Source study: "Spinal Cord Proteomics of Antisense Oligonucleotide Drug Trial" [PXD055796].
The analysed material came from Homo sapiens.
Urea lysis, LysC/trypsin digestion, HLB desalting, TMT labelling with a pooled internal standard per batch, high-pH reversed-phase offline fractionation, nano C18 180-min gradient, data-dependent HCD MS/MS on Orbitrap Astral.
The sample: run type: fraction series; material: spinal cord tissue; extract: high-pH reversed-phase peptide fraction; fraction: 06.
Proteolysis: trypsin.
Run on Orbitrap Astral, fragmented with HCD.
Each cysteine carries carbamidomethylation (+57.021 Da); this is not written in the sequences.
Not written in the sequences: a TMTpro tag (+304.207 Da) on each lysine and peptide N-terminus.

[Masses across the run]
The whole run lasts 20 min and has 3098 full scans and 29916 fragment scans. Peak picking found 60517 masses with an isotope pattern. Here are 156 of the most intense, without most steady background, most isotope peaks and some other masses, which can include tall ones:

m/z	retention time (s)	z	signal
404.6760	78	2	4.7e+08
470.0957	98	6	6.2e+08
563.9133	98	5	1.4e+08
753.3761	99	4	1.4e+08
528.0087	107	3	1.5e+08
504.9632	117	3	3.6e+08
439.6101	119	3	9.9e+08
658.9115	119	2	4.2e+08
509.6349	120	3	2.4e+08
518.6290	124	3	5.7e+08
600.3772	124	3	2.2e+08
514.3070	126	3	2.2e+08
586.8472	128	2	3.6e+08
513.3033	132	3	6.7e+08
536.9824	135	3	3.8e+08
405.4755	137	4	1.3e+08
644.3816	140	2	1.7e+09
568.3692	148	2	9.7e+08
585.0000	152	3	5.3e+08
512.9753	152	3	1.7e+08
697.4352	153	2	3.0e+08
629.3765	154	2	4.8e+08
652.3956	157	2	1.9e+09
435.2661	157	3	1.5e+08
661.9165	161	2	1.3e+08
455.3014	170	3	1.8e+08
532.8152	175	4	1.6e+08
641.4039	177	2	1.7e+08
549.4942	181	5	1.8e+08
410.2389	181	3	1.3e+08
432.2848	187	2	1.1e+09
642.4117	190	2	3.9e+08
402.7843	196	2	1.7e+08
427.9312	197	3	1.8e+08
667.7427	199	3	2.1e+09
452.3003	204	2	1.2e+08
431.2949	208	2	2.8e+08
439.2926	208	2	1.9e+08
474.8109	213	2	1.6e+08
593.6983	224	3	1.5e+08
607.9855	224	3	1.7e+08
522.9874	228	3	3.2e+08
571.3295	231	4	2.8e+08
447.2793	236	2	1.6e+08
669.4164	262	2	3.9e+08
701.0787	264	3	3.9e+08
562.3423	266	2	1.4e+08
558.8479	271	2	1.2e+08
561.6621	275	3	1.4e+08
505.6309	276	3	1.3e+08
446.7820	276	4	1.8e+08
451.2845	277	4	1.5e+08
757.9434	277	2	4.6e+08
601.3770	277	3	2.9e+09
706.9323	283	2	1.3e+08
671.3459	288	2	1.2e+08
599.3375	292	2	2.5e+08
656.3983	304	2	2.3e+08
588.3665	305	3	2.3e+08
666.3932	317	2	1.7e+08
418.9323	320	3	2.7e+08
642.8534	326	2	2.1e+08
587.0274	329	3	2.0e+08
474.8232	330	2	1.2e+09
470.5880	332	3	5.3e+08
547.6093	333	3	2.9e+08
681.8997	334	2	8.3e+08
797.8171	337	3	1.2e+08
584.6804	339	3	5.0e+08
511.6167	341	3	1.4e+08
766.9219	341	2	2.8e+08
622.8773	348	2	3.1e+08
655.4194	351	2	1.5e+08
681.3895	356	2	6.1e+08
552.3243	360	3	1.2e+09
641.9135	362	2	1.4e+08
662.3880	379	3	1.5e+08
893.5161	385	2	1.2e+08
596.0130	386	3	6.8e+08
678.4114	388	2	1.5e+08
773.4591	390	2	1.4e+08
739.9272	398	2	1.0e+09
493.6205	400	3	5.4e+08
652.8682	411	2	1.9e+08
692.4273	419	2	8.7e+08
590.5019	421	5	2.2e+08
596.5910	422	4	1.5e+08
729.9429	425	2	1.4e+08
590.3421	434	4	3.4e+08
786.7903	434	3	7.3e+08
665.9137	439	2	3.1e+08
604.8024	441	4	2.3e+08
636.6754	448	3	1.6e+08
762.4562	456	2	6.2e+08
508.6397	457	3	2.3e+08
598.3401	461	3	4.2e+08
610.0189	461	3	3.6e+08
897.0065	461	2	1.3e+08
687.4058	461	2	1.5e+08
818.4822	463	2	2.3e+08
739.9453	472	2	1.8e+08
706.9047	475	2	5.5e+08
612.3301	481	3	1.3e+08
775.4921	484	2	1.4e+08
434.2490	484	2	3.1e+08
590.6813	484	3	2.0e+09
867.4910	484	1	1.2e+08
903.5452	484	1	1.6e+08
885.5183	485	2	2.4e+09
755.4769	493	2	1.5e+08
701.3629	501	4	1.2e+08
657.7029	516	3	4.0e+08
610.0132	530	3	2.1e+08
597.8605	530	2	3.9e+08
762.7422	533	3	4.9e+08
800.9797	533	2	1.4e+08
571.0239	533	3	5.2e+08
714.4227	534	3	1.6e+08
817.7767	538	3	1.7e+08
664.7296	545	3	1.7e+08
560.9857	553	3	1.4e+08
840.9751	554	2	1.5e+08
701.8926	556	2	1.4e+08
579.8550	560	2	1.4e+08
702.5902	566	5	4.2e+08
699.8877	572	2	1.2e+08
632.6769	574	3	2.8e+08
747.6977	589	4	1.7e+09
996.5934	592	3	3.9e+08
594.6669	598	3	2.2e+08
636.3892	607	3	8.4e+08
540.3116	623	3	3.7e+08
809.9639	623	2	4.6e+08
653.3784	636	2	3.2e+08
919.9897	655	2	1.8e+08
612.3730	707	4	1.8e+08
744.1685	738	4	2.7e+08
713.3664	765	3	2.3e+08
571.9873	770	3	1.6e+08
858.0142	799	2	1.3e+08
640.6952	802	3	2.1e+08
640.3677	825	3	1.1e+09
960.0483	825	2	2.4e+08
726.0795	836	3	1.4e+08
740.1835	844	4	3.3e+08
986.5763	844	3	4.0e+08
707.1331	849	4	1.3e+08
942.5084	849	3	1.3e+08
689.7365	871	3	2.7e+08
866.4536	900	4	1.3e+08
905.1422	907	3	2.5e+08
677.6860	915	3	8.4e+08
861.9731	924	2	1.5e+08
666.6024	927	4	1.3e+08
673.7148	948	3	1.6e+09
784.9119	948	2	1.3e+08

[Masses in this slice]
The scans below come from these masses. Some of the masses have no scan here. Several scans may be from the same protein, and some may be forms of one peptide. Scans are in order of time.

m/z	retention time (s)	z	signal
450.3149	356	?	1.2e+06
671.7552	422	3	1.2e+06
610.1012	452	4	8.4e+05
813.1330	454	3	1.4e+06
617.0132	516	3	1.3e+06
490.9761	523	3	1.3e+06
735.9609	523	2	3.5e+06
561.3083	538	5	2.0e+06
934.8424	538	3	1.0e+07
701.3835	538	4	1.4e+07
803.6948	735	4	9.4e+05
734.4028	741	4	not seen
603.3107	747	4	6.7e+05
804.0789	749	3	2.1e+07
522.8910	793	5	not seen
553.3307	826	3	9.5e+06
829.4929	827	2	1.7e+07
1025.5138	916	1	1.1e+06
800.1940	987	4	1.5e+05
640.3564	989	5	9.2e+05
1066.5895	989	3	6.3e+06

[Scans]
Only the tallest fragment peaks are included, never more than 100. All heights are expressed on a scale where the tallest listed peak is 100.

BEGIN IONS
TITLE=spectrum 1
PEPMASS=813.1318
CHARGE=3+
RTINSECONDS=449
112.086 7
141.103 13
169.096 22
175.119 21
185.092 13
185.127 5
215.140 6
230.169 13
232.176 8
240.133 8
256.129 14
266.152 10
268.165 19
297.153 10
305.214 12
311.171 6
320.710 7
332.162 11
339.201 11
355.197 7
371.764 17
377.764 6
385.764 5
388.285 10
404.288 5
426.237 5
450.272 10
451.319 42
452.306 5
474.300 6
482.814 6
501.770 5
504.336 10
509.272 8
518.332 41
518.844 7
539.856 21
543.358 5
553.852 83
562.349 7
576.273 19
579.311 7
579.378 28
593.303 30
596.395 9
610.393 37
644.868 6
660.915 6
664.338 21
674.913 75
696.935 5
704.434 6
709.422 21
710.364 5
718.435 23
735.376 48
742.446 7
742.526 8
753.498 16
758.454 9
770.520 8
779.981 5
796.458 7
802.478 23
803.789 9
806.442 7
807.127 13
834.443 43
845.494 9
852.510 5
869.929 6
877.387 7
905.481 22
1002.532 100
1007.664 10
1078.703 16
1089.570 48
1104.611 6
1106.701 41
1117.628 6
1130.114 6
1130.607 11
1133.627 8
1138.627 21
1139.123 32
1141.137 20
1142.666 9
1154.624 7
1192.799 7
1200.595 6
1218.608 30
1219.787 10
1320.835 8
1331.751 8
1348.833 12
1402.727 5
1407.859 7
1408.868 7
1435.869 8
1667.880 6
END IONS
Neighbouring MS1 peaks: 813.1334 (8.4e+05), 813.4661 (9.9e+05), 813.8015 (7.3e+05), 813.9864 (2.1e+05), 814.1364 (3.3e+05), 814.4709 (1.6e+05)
Likeliest peptide: VRPLPPAAIESPAVAAPAYSR 0.99
Marked peaks:
112.086,imm. R-NH3
141.103,internal-PA-CO
169.096,internal-PA
175.119,y1+
185.092,internal-SP
185.127,internal-AI
240.133,internal-PAA
256.129,internal-SPA
266.152,internal-PPA
268.165,internal-PAV
297.153,y5++
305.214,intact tag
311.171,internal-AAPA
320.710,b3-NH3++
332.162,internal-PAY
339.201,internal-PAVA
355.197,internal-SPAV
385.764,b4++
404.288,b1+
450.272,internal-PPAAI
474.300,b6-NH3++
482.814,b6++
501.770,y10++
518.332,b7++
543.358,b2-NH3+
553.852,b8++
576.273,y5-NH3+
579.311,internal-PPAAIE
593.303,y5+
610.393,b9++
664.338,y6+
674.913,b10++
709.422,b11-H2O++
718.435,b11++
735.376,y7+
742.526,a4+
753.498,b4-NH3+
758.454,b12-NH3++
770.520,b4+
802.478,b13++
807.127,parent-H2O+++
834.443,y8+
905.481,y9+
1002.532,y10+
1078.703,a8+
1089.570,y11+
1106.701,b8+
1200.595,y12-H2O+
1218.608,y12+
1219.787,b9+
1320.835,a10+
1348.833,b10+
1402.727,y14+
1407.859,a11+
1408.868,a11+ 13C
1435.869,b11+
1667.880,y17+

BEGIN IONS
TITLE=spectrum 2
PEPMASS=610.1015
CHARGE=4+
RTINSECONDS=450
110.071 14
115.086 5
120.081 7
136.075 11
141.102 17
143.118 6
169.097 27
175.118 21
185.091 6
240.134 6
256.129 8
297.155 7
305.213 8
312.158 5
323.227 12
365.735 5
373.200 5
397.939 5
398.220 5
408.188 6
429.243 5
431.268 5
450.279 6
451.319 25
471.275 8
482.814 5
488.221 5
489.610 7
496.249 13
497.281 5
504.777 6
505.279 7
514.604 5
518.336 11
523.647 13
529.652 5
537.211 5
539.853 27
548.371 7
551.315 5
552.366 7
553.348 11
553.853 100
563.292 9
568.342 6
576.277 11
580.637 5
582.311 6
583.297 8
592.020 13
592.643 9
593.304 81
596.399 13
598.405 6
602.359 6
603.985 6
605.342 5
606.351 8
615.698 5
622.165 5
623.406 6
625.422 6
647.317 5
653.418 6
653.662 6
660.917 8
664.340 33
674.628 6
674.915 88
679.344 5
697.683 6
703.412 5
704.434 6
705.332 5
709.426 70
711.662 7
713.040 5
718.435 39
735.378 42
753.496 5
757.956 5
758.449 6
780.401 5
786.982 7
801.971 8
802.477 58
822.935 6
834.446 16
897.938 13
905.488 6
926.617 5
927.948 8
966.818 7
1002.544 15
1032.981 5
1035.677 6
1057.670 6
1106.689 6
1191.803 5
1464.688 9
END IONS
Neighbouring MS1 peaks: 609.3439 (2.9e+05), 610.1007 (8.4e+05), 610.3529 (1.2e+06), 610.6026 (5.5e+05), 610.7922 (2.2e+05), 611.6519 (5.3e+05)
The same neutral mass as scan 1, at another charge and at about the same time. Shared peaks include scan 1's y1+, y5+, y5++, y6+, y7+, y8+, y9+ and y10+.
Likeliest peptide: VRPLPPAAIESPAVAAPAYSR 0.99
Marked peaks:
136.075,imm. Y
141.102,internal-PA-CO
169.097,internal-PA
175.118,y1+
185.091,internal-SP
240.134,internal-PAA
256.129,internal-SPA
297.155,y5++
305.213,intact tag
408.188,y3-NH3+
482.814,b6++
496.249,y4+
518.336,b7++
553.853,b8++
576.277,y5-NH3+
593.304,y5+
647.317,y6-NH3+
664.340,y6+
674.915,b10++
709.426,b11-H2O++
718.435,b11++
735.378,y7+
753.496,b4-NH3+
757.956,b12-H2O++
758.449,b12-NH3++
802.477,b13++
834.446,y8+
905.488,y9+
1002.544,y10+
1035.677,b7+
1106.689,b8+

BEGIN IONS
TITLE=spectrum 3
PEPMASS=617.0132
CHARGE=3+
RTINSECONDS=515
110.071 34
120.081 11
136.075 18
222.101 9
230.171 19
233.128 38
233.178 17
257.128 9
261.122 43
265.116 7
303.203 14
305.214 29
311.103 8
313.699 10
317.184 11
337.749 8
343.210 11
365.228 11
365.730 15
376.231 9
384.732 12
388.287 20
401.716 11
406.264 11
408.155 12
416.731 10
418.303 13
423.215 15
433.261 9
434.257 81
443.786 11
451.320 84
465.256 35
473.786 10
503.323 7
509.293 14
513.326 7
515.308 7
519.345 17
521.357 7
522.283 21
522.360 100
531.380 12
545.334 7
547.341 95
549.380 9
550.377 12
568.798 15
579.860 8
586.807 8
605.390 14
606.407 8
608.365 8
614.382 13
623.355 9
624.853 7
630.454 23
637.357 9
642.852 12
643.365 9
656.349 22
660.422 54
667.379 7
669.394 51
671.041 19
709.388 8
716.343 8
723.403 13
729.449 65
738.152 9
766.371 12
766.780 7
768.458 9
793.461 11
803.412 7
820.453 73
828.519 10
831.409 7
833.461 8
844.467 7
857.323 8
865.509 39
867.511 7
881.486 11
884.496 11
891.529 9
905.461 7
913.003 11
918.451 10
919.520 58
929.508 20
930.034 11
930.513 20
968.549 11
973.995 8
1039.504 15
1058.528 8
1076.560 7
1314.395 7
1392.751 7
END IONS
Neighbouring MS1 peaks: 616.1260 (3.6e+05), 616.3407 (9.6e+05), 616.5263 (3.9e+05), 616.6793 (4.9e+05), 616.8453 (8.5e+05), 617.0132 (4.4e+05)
Likeliest peptide: EIICVPYM(ox)AK at M+1 0.75; alternatively ELICVPYM(ox)AK at M+1 0.20
Marked peaks (first sequence):
136.075,imm. Y
305.214,intact tag
384.732,y4-CH4SO++
406.264,a1+
408.155,internal-PYM(ox)
416.731,y4++
433.261,y5-CH4SO++
434.257,b1+
451.320,y1+
465.256,y5++
519.345,a2+
522.360,y2+
547.341,b2+
605.390,y3-CH4SO+
660.422,b3+
669.394,y3+
768.458,y4-CH4SO+
820.453,b4+
865.509,y5-CH4SO+
891.529,a5+
919.520,b5+
929.508,y5+
930.513,y5+ 13C

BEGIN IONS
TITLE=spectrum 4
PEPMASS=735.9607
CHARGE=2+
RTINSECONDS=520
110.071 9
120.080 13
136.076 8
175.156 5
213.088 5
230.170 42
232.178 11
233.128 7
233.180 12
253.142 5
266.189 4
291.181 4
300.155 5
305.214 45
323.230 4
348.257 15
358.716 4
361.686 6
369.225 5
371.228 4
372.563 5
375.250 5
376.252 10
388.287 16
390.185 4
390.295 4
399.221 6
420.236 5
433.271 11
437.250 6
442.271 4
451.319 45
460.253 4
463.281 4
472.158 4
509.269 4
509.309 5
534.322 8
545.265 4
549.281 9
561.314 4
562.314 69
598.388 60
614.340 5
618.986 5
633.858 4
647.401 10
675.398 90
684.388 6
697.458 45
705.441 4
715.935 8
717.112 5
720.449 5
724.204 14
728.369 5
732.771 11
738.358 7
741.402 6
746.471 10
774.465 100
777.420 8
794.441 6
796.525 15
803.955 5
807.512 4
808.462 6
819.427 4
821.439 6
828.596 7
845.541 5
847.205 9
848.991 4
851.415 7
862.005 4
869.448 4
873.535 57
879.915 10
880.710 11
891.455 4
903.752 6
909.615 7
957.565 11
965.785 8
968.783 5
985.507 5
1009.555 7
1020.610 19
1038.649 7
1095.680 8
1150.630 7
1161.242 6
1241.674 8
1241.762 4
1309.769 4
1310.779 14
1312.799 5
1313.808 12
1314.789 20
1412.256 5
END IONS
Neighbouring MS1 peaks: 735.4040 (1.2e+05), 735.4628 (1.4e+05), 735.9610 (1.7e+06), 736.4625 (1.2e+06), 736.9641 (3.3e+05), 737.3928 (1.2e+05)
Likeliest peptide: AGEIVVFK 0.99
Marked peaks:
120.080,imm. F
300.155,internal-GEI
305.214,intact tag
348.257,a1+
376.252,b1+
399.221,internal-GEIV
433.271,b2+
451.319,y1+
534.322,a3+
562.314,b3+
598.388,y2+
647.401,a4+
675.398,b4+
697.458,y3+
746.471,a5+
774.465,b5+
796.525,y4+
845.541,a6+
873.535,b6+
909.615,y5+
1020.610,b7+
1038.649,y6+
1095.680,y7+

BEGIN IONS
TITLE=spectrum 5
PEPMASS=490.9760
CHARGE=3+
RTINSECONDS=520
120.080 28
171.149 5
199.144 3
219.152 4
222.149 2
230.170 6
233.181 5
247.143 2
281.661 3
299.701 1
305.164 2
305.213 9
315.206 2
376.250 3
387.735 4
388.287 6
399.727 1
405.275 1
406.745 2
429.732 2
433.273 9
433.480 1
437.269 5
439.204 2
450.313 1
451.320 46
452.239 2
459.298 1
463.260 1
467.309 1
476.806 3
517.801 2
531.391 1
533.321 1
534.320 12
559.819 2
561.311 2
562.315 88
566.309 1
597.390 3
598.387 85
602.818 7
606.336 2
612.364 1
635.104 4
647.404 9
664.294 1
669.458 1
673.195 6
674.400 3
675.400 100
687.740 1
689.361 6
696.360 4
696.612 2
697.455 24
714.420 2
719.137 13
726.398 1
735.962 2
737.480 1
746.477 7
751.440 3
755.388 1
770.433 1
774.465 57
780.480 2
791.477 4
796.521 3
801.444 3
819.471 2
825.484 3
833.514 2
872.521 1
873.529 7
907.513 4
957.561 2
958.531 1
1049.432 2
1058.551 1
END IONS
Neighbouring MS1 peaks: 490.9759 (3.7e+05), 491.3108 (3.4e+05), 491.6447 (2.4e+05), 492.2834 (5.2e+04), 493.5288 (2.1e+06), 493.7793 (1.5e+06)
Same neutral mass as scan 4, at another charge and at about the same time. The peaks in common include scan 4's b3+, b4+, b5+, b6+, y1+, y2+, y3+ and y4+.
Likeliest peptide: AGEIVVFK 0.99
Marked peaks:
120.080,imm. F
171.149,internal-VV-CO
199.144,internal-VV
247.143,internal-VF
299.701,y2++
305.213,intact tag
376.250,b1+
405.275,a2+
433.273,b2+
451.320,y1+
459.298,internal-IVVF
534.320,a3+
562.315,b3+
598.387,y2+
647.404,a4+
675.400,b4+
697.455,y3+
735.962,parent++
774.465,b5+
796.521,y4+
873.529,b6+

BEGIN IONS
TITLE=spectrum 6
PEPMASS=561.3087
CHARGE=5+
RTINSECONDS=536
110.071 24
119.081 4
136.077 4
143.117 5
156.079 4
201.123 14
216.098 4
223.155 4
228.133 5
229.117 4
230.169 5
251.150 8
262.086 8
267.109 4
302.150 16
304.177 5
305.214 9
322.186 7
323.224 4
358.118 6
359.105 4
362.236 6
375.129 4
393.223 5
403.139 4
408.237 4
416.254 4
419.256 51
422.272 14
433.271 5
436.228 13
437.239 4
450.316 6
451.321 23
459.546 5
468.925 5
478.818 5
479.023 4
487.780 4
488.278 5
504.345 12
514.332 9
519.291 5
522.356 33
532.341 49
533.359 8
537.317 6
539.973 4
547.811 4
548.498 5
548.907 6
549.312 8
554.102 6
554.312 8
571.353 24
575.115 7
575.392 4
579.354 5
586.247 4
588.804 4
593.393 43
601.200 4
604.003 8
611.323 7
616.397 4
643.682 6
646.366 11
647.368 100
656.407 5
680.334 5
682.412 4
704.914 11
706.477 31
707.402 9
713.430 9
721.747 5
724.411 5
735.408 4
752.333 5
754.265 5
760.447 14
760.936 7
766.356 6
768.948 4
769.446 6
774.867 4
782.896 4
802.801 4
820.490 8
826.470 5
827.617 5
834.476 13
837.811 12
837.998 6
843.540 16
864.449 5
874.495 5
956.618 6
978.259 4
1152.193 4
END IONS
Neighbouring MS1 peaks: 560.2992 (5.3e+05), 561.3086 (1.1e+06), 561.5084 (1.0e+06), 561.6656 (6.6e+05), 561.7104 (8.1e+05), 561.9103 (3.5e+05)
Likeliest peptide: GGIDINTCNQNGLNALHLAAK 0.99
Marked peaks:
110.071,imm. H
201.123,internal-ID-CO
216.098,internal-NT
223.155,internal-LH-CO
228.133,internal-IN
229.117,internal-ID
251.150,internal-LH
262.086,internal-TC
305.214,intact tag
322.186,internal-ALH
362.236,b1+
393.223,internal-HLAA
403.139,internal-CNQ
419.256,b2+
422.272,y5++
436.228,internal-NALH
451.321,y1+
478.818,y6++
504.345,a3+
514.332,y7++
522.356,y2+
532.341,b3+
571.353,y8++
593.393,y3+
643.682,y15+++
647.368,b4+
656.407,y10++
704.914,y11-NH3++
706.477,y4+
713.430,y11++
760.447,b5+
768.948,y12-NH3++
769.446,y12-NH3++ 13C
834.476,y13++
843.540,y5+
874.495,b6+
956.618,y6+

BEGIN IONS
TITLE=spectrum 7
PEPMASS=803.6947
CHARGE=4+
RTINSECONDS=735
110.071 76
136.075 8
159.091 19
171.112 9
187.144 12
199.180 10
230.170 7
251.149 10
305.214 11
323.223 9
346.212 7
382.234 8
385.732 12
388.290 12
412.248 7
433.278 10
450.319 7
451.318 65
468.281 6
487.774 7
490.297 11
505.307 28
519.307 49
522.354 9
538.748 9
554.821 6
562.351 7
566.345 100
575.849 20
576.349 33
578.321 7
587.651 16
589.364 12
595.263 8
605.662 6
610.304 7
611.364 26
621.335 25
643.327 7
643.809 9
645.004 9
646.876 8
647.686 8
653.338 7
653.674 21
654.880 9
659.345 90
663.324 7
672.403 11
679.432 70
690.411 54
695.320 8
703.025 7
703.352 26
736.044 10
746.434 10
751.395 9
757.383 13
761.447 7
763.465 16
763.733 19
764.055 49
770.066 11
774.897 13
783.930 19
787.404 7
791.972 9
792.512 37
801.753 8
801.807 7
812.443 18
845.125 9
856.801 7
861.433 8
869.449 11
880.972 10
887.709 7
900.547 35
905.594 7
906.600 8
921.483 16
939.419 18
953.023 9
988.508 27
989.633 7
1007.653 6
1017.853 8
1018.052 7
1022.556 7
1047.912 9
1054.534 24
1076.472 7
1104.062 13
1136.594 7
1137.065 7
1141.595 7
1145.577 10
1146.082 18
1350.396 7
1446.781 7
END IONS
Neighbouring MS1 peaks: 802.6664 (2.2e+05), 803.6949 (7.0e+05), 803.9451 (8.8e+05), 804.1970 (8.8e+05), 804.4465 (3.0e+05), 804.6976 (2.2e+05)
Likeliest peptide: QGVTPLHLASQEGHTDMVTLLLDK 0.99
Marked peaks:
110.071,imm. H
251.149,internal-LH
305.214,intact tag
433.278,b1+
451.318,y1+
490.297,b2+
519.307,b7++
566.345,y2+
575.849,b8++
589.364,b3+
611.364,b9++
654.880,b10++
659.345,b16+++
672.403,b4-H2O+
679.432,y3+
690.411,b4+
703.025,b17+++
736.044,b18+++
792.512,y4+
845.125,b21+++
900.547,b6+
905.594,y5+
906.600,y5+ 13C
988.508,b16++
989.633,y6-NH3+
1022.556,y16-H2O++
1145.577,b19-NH3++
1146.082,b19-NH3++ 13C

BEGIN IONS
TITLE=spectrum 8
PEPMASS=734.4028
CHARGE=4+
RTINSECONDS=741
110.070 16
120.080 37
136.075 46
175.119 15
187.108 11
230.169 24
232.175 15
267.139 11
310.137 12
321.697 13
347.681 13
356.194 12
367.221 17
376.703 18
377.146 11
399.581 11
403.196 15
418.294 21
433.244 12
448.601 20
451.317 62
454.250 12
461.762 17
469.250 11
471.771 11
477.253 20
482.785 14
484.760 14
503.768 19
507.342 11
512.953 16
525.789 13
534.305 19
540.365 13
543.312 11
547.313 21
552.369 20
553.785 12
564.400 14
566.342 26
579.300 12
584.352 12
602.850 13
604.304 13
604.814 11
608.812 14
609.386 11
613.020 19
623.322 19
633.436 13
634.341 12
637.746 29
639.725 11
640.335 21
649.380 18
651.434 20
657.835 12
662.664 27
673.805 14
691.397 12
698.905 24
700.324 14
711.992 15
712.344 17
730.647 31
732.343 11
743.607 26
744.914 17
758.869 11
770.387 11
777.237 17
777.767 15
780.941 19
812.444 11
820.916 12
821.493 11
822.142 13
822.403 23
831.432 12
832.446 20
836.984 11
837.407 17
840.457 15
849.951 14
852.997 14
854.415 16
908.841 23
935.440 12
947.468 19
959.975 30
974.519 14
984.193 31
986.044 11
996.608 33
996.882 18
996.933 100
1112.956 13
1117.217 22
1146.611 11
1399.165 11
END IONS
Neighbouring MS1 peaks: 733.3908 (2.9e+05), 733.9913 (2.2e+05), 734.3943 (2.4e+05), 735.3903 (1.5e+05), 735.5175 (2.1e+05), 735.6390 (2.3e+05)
Likeliest peptide: NQM(ox)QIASTLLNYGAETNIVTK at M+1 0.80; alternatively another sequence or form 0.20
Marked peaks:
136.075,imm. Y
451.317,y1+
547.313,b2+
552.369,y2+
651.434,y3+
822.403,b4+

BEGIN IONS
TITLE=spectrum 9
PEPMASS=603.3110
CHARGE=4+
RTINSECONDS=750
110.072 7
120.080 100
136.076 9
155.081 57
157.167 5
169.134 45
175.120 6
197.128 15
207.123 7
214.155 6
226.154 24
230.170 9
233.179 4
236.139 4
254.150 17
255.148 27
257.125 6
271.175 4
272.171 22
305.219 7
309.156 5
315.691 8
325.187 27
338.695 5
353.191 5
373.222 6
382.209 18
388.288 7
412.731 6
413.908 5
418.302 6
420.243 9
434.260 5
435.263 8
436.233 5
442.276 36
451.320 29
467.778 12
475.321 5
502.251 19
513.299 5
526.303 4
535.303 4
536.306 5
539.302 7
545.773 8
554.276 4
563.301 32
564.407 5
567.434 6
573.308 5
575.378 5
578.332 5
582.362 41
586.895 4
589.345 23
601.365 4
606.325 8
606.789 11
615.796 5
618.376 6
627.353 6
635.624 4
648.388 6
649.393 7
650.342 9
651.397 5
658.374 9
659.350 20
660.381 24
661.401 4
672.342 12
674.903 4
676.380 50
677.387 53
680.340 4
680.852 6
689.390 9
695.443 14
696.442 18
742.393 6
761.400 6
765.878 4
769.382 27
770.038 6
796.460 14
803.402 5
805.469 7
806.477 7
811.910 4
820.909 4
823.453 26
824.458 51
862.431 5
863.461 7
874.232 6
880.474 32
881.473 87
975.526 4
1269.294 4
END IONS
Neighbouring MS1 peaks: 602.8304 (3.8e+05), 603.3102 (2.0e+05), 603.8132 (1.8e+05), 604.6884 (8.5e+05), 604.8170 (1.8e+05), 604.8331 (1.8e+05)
Likeliest peptide: DWYPHSRLFDQ(deam)AFGLPR 0.85; alternatively another sequence or form 0.15
Marked peaks:
110.072,imm. H
120.080,imm. F
136.076,imm. Y
175.120,y1+
255.148,y2-NH3+
272.171,y2+
420.243,b1+
442.276,y4+
502.251,b5++
545.773,b6++
578.332,a2+
589.345,y5+
606.325,b2+
660.381,y6+
769.382,b3+

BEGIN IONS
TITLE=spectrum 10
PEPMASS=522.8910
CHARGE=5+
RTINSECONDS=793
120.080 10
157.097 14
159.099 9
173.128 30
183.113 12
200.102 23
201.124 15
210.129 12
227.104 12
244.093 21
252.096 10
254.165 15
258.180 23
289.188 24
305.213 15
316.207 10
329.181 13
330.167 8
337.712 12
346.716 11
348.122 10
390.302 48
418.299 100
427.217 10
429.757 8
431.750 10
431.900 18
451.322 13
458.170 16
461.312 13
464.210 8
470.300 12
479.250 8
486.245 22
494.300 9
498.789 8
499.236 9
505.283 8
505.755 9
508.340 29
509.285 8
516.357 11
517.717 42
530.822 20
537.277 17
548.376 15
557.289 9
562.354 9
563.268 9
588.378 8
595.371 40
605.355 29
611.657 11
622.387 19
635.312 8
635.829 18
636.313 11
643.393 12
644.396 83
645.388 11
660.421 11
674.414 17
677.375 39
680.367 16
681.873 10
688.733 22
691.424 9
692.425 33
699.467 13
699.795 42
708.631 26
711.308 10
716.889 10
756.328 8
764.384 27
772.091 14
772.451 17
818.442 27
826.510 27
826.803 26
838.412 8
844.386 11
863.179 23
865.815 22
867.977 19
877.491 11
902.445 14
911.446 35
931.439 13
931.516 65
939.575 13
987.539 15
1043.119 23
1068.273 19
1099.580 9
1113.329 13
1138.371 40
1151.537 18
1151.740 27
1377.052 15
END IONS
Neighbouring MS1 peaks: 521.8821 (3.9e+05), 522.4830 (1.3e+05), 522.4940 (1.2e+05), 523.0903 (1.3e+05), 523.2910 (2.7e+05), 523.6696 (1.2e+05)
Likeliest peptide: IPEISIQDMTAQVTSPSGK 0.90
Marked peaks:
289.188,y3-H2O++
305.213,intact tag
329.181,internal-SIQ
330.167,internal-EIS
337.712,y4-H2O++
346.716,y4++
348.122,internal-DMT
390.302,a1+
418.299,b1+
427.217,internal-PEIS
431.750,y6-H2O++
451.322,y1+
508.340,y2+
595.371,y3+
644.396,b3+
674.414,y4-H2O+
692.425,y4+
939.575,b6-H2O+

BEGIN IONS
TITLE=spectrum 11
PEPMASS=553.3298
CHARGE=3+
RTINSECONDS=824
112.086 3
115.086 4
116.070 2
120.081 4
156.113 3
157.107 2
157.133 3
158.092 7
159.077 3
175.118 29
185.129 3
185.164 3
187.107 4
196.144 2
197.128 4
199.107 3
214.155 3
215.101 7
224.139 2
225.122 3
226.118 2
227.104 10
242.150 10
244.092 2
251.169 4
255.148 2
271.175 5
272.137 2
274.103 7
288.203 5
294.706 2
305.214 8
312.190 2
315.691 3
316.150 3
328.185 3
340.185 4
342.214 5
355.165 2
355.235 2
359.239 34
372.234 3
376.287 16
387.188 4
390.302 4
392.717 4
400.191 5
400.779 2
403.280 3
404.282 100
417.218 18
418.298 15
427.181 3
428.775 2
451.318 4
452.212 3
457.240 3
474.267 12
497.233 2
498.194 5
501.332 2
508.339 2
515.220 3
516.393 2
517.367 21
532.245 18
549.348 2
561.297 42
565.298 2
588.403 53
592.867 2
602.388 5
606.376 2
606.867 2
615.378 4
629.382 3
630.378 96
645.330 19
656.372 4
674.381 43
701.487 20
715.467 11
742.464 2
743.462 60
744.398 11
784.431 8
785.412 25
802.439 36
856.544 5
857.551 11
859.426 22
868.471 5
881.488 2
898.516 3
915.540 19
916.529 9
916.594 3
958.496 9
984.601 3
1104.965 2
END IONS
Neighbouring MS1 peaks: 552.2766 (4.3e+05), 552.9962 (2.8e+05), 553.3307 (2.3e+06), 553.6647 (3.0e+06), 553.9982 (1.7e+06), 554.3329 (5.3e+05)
Likeliest peptide: VPEILQLSDALR 0.99
Marked peaks:
112.086,imm. R-NH3
157.107,y1-H2O+
157.133,internal-AL-CO
158.092,y1-NH3+
175.118,y1+
185.129,internal-AL
199.107,internal-PE-CO
214.155,internal-LQ-CO
227.104,internal-PE
242.150,internal-LQ
271.175,y2-NH3+
274.103,internal-SDA
288.203,y2+
305.214,intact tag
316.150,internal-LSD
340.185,internal-PEI
342.214,y3-NH3+
355.235,internal-ILQ
359.239,y3+
376.287,a1+
387.188,internal-LSDA
392.717,y7-H2O++
404.282,b1+
457.240,y4-NH3+
474.267,y4+
501.332,b2+
561.297,y5+
630.378,b3+
656.372,y6-H2O+
674.381,y6+
715.467,a4+
743.462,b4+
784.431,y7-H2O+
785.412,y7-NH3+
802.439,y7+
856.544,b5+
984.601,b6+

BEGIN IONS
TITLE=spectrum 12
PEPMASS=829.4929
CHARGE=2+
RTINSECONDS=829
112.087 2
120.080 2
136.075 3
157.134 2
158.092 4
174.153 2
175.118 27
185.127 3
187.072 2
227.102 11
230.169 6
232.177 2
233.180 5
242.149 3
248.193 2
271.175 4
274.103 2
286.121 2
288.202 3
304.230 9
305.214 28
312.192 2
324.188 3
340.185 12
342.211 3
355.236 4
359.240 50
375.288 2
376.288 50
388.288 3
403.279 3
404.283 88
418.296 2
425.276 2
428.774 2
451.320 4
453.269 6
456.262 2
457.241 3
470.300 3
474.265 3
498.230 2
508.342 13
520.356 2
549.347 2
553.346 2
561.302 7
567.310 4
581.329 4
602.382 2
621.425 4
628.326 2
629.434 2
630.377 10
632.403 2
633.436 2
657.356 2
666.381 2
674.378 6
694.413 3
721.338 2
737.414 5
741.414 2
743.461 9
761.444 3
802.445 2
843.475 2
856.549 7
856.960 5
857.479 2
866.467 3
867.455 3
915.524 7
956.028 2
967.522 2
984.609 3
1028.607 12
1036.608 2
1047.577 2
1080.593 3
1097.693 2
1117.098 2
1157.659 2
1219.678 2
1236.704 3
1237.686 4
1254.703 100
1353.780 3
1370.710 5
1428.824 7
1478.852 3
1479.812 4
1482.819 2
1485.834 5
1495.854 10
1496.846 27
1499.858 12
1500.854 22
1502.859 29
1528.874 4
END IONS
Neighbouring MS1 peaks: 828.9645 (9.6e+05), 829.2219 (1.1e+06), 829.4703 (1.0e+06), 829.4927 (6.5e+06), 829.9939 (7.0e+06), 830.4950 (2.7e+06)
The same neutral mass as scan 11, at another charge and at about the same time. The peaks in common include that scan's b6+, y1+, y2+, y3+, y4+, y5+, y6+ and y7+.
Likeliest peptide: VPEILQLSDALR 0.99
Marked peaks:
112.087,imm. R-NH3
157.134,internal-AL-CO
158.092,y1-NH3+
175.118,y1+
185.127,internal-AL
187.072,internal-DA
227.102,internal-PE
242.149,internal-LQ
271.175,y2-NH3+
274.103,internal-SDA
288.202,y2+
305.214,intact tag
340.185,internal-PEI
342.211,y3-NH3+
355.236,internal-ILQ
359.240,y3+
376.288,a1+
404.283,b1+
453.269,internal-PEIL
456.262,y4-H2O+
457.241,y4-NH3+
474.265,y4+
561.302,y5+
581.329,internal-PEILQ
602.382,a3+
630.377,b3+
657.356,y6-NH3+
674.378,y6+
694.413,internal-PEILQL
743.461,b4+
802.445,y7+
856.549,b5+
915.524,y8+
984.609,b6+
1028.607,y9+
1097.693,b7+
1157.659,y10+
1236.704,y11-H2O+
1237.686,y11-NH3+
1254.703,y11+

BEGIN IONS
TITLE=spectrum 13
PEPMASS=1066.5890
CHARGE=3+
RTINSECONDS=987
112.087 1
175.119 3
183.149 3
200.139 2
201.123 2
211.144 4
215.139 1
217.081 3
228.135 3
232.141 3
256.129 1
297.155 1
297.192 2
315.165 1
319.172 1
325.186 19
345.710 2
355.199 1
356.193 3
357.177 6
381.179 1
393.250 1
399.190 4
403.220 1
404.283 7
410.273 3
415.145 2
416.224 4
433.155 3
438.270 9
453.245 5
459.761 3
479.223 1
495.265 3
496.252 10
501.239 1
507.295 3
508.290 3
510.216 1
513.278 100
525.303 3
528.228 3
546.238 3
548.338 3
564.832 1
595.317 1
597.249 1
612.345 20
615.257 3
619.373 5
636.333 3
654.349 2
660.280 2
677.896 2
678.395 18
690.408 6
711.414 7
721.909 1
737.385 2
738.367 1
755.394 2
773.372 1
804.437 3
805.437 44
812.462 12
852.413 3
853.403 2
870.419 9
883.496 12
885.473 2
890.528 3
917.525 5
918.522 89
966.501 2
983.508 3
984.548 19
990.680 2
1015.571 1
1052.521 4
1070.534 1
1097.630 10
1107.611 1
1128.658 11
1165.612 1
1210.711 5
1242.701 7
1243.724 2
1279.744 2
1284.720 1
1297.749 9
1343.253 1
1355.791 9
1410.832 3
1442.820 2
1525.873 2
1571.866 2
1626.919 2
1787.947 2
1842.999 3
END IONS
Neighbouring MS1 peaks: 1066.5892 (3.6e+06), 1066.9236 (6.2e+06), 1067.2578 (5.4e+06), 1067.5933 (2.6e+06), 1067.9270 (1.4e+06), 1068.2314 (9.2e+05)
Likeliest peptide: VGSAADIPINISETDLSLLTATVVPPSGR 0.99
Marked peaks:
112.087,imm. R-NH3
175.119,y1+
183.149,internal-IP-CO
200.139,internal-IN-CO
201.123,internal-IS
211.144,internal-IP
215.139,internal-LT
217.081,internal-SE
228.135,internal-IN
232.141,y2+
297.155,internal-NIS-H2O
315.165,internal-NIS
319.172,y3+
325.186,internal-PIN
393.250,internal-VVPP
404.283,b1+
416.224,y4+
433.155,internal-SETD
438.270,internal-IPIN
495.265,y5-H2O+
496.252,y5-NH3+
513.278,y5+
525.303,internal-PINIS
548.338,b3+
595.317,y6-NH3+
612.345,y6+
619.373,b4+
654.349,internal-PINISE
690.408,b5+
711.414,y7+
805.437,b6+
812.462,y8+
883.496,y9+
890.528,a7+
918.522,b7+
984.548,y10+
1015.571,b8+
1097.630,y11+
1128.658,b9+
1210.711,y12+
1242.701,b10+
1279.744,y13-H2O+
1297.749,y13+
1355.791,b11+
1410.832,y14+
1442.820,b12+
1525.873,y15+
1571.866,b13+
1626.919,y16+
1787.947,b15+
1842.999,y18+

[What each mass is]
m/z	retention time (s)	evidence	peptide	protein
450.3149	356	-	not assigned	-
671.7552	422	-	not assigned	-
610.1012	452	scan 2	VRPLPPAAIESPAVAAPAYSR	HSPB1
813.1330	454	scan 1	VRPLPPAAIESPAVAAPAYSR	HSPB1
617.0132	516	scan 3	EIICVPYM(ox)AK at M+1 (I or L uncertain)	ANK2 (or a close relative)
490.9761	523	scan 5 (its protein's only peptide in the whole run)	AGEIVVFK	SEC11C (rests on one peptide)
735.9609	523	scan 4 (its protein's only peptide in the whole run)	AGEIVVFK	SEC11C (rests on one peptide)
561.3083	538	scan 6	GGIDINTCNQNGLNALHLAAK	ANK2
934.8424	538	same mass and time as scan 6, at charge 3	GGIDINTCNQNGLNALHLAAK	ANK2
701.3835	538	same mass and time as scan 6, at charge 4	GGIDINTCNQNGLNALHLAAK	ANK2
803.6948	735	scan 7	QGVTPLHLASQEGHTDMVTLLLDK	ANK2
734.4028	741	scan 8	NQM(ox)QIASTLLNYGAETNIVTK at M+1 (uncertain)	ANK2, if the peptide is right
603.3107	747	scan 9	DWYPHSRLFDQ(deam)AFGLPR	HSPB1
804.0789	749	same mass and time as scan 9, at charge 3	DWYPHSRLFDQ(deam)AFGLPR	HSPB1
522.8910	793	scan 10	IPEISIQDMTAQVTSPSGK	FLNA
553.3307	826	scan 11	VPEILQLSDALR	CARS1
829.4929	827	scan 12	VPEILQLSDALR	CARS1
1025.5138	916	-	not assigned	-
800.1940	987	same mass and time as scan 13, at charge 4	VGSAADIPINISETDLSLLTATVVPPSGR	FLNA
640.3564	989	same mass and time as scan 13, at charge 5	VGSAADIPINISETDLSLLTATVVPPSGR	FLNA
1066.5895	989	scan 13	VGSAADIPINISETDLSLLTATVVPPSGR	FLNA

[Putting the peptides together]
- Scans 1, 2 and 9: 2 peptides of Heat shock protein beta-1 (HSPB1, P04792). These scans cover residues 21-37 and 55-75 of its 205 residues.
- Scans 3, 6 and 7: 3 peptides of Ankyrin-2 (ANK2, Q01484). These scans cover residues 53-73, 661-684 and 1320-1329 of its 3957 residues. 1 of the peptides could also come from a close relative. Scan 8 may belong here too.
- Scans 10 and 13: 2 peptides of Filamin-A (FLNA, P21333). These scans cover residues 1965-1993 and 2166-2184 of its 2647 residues.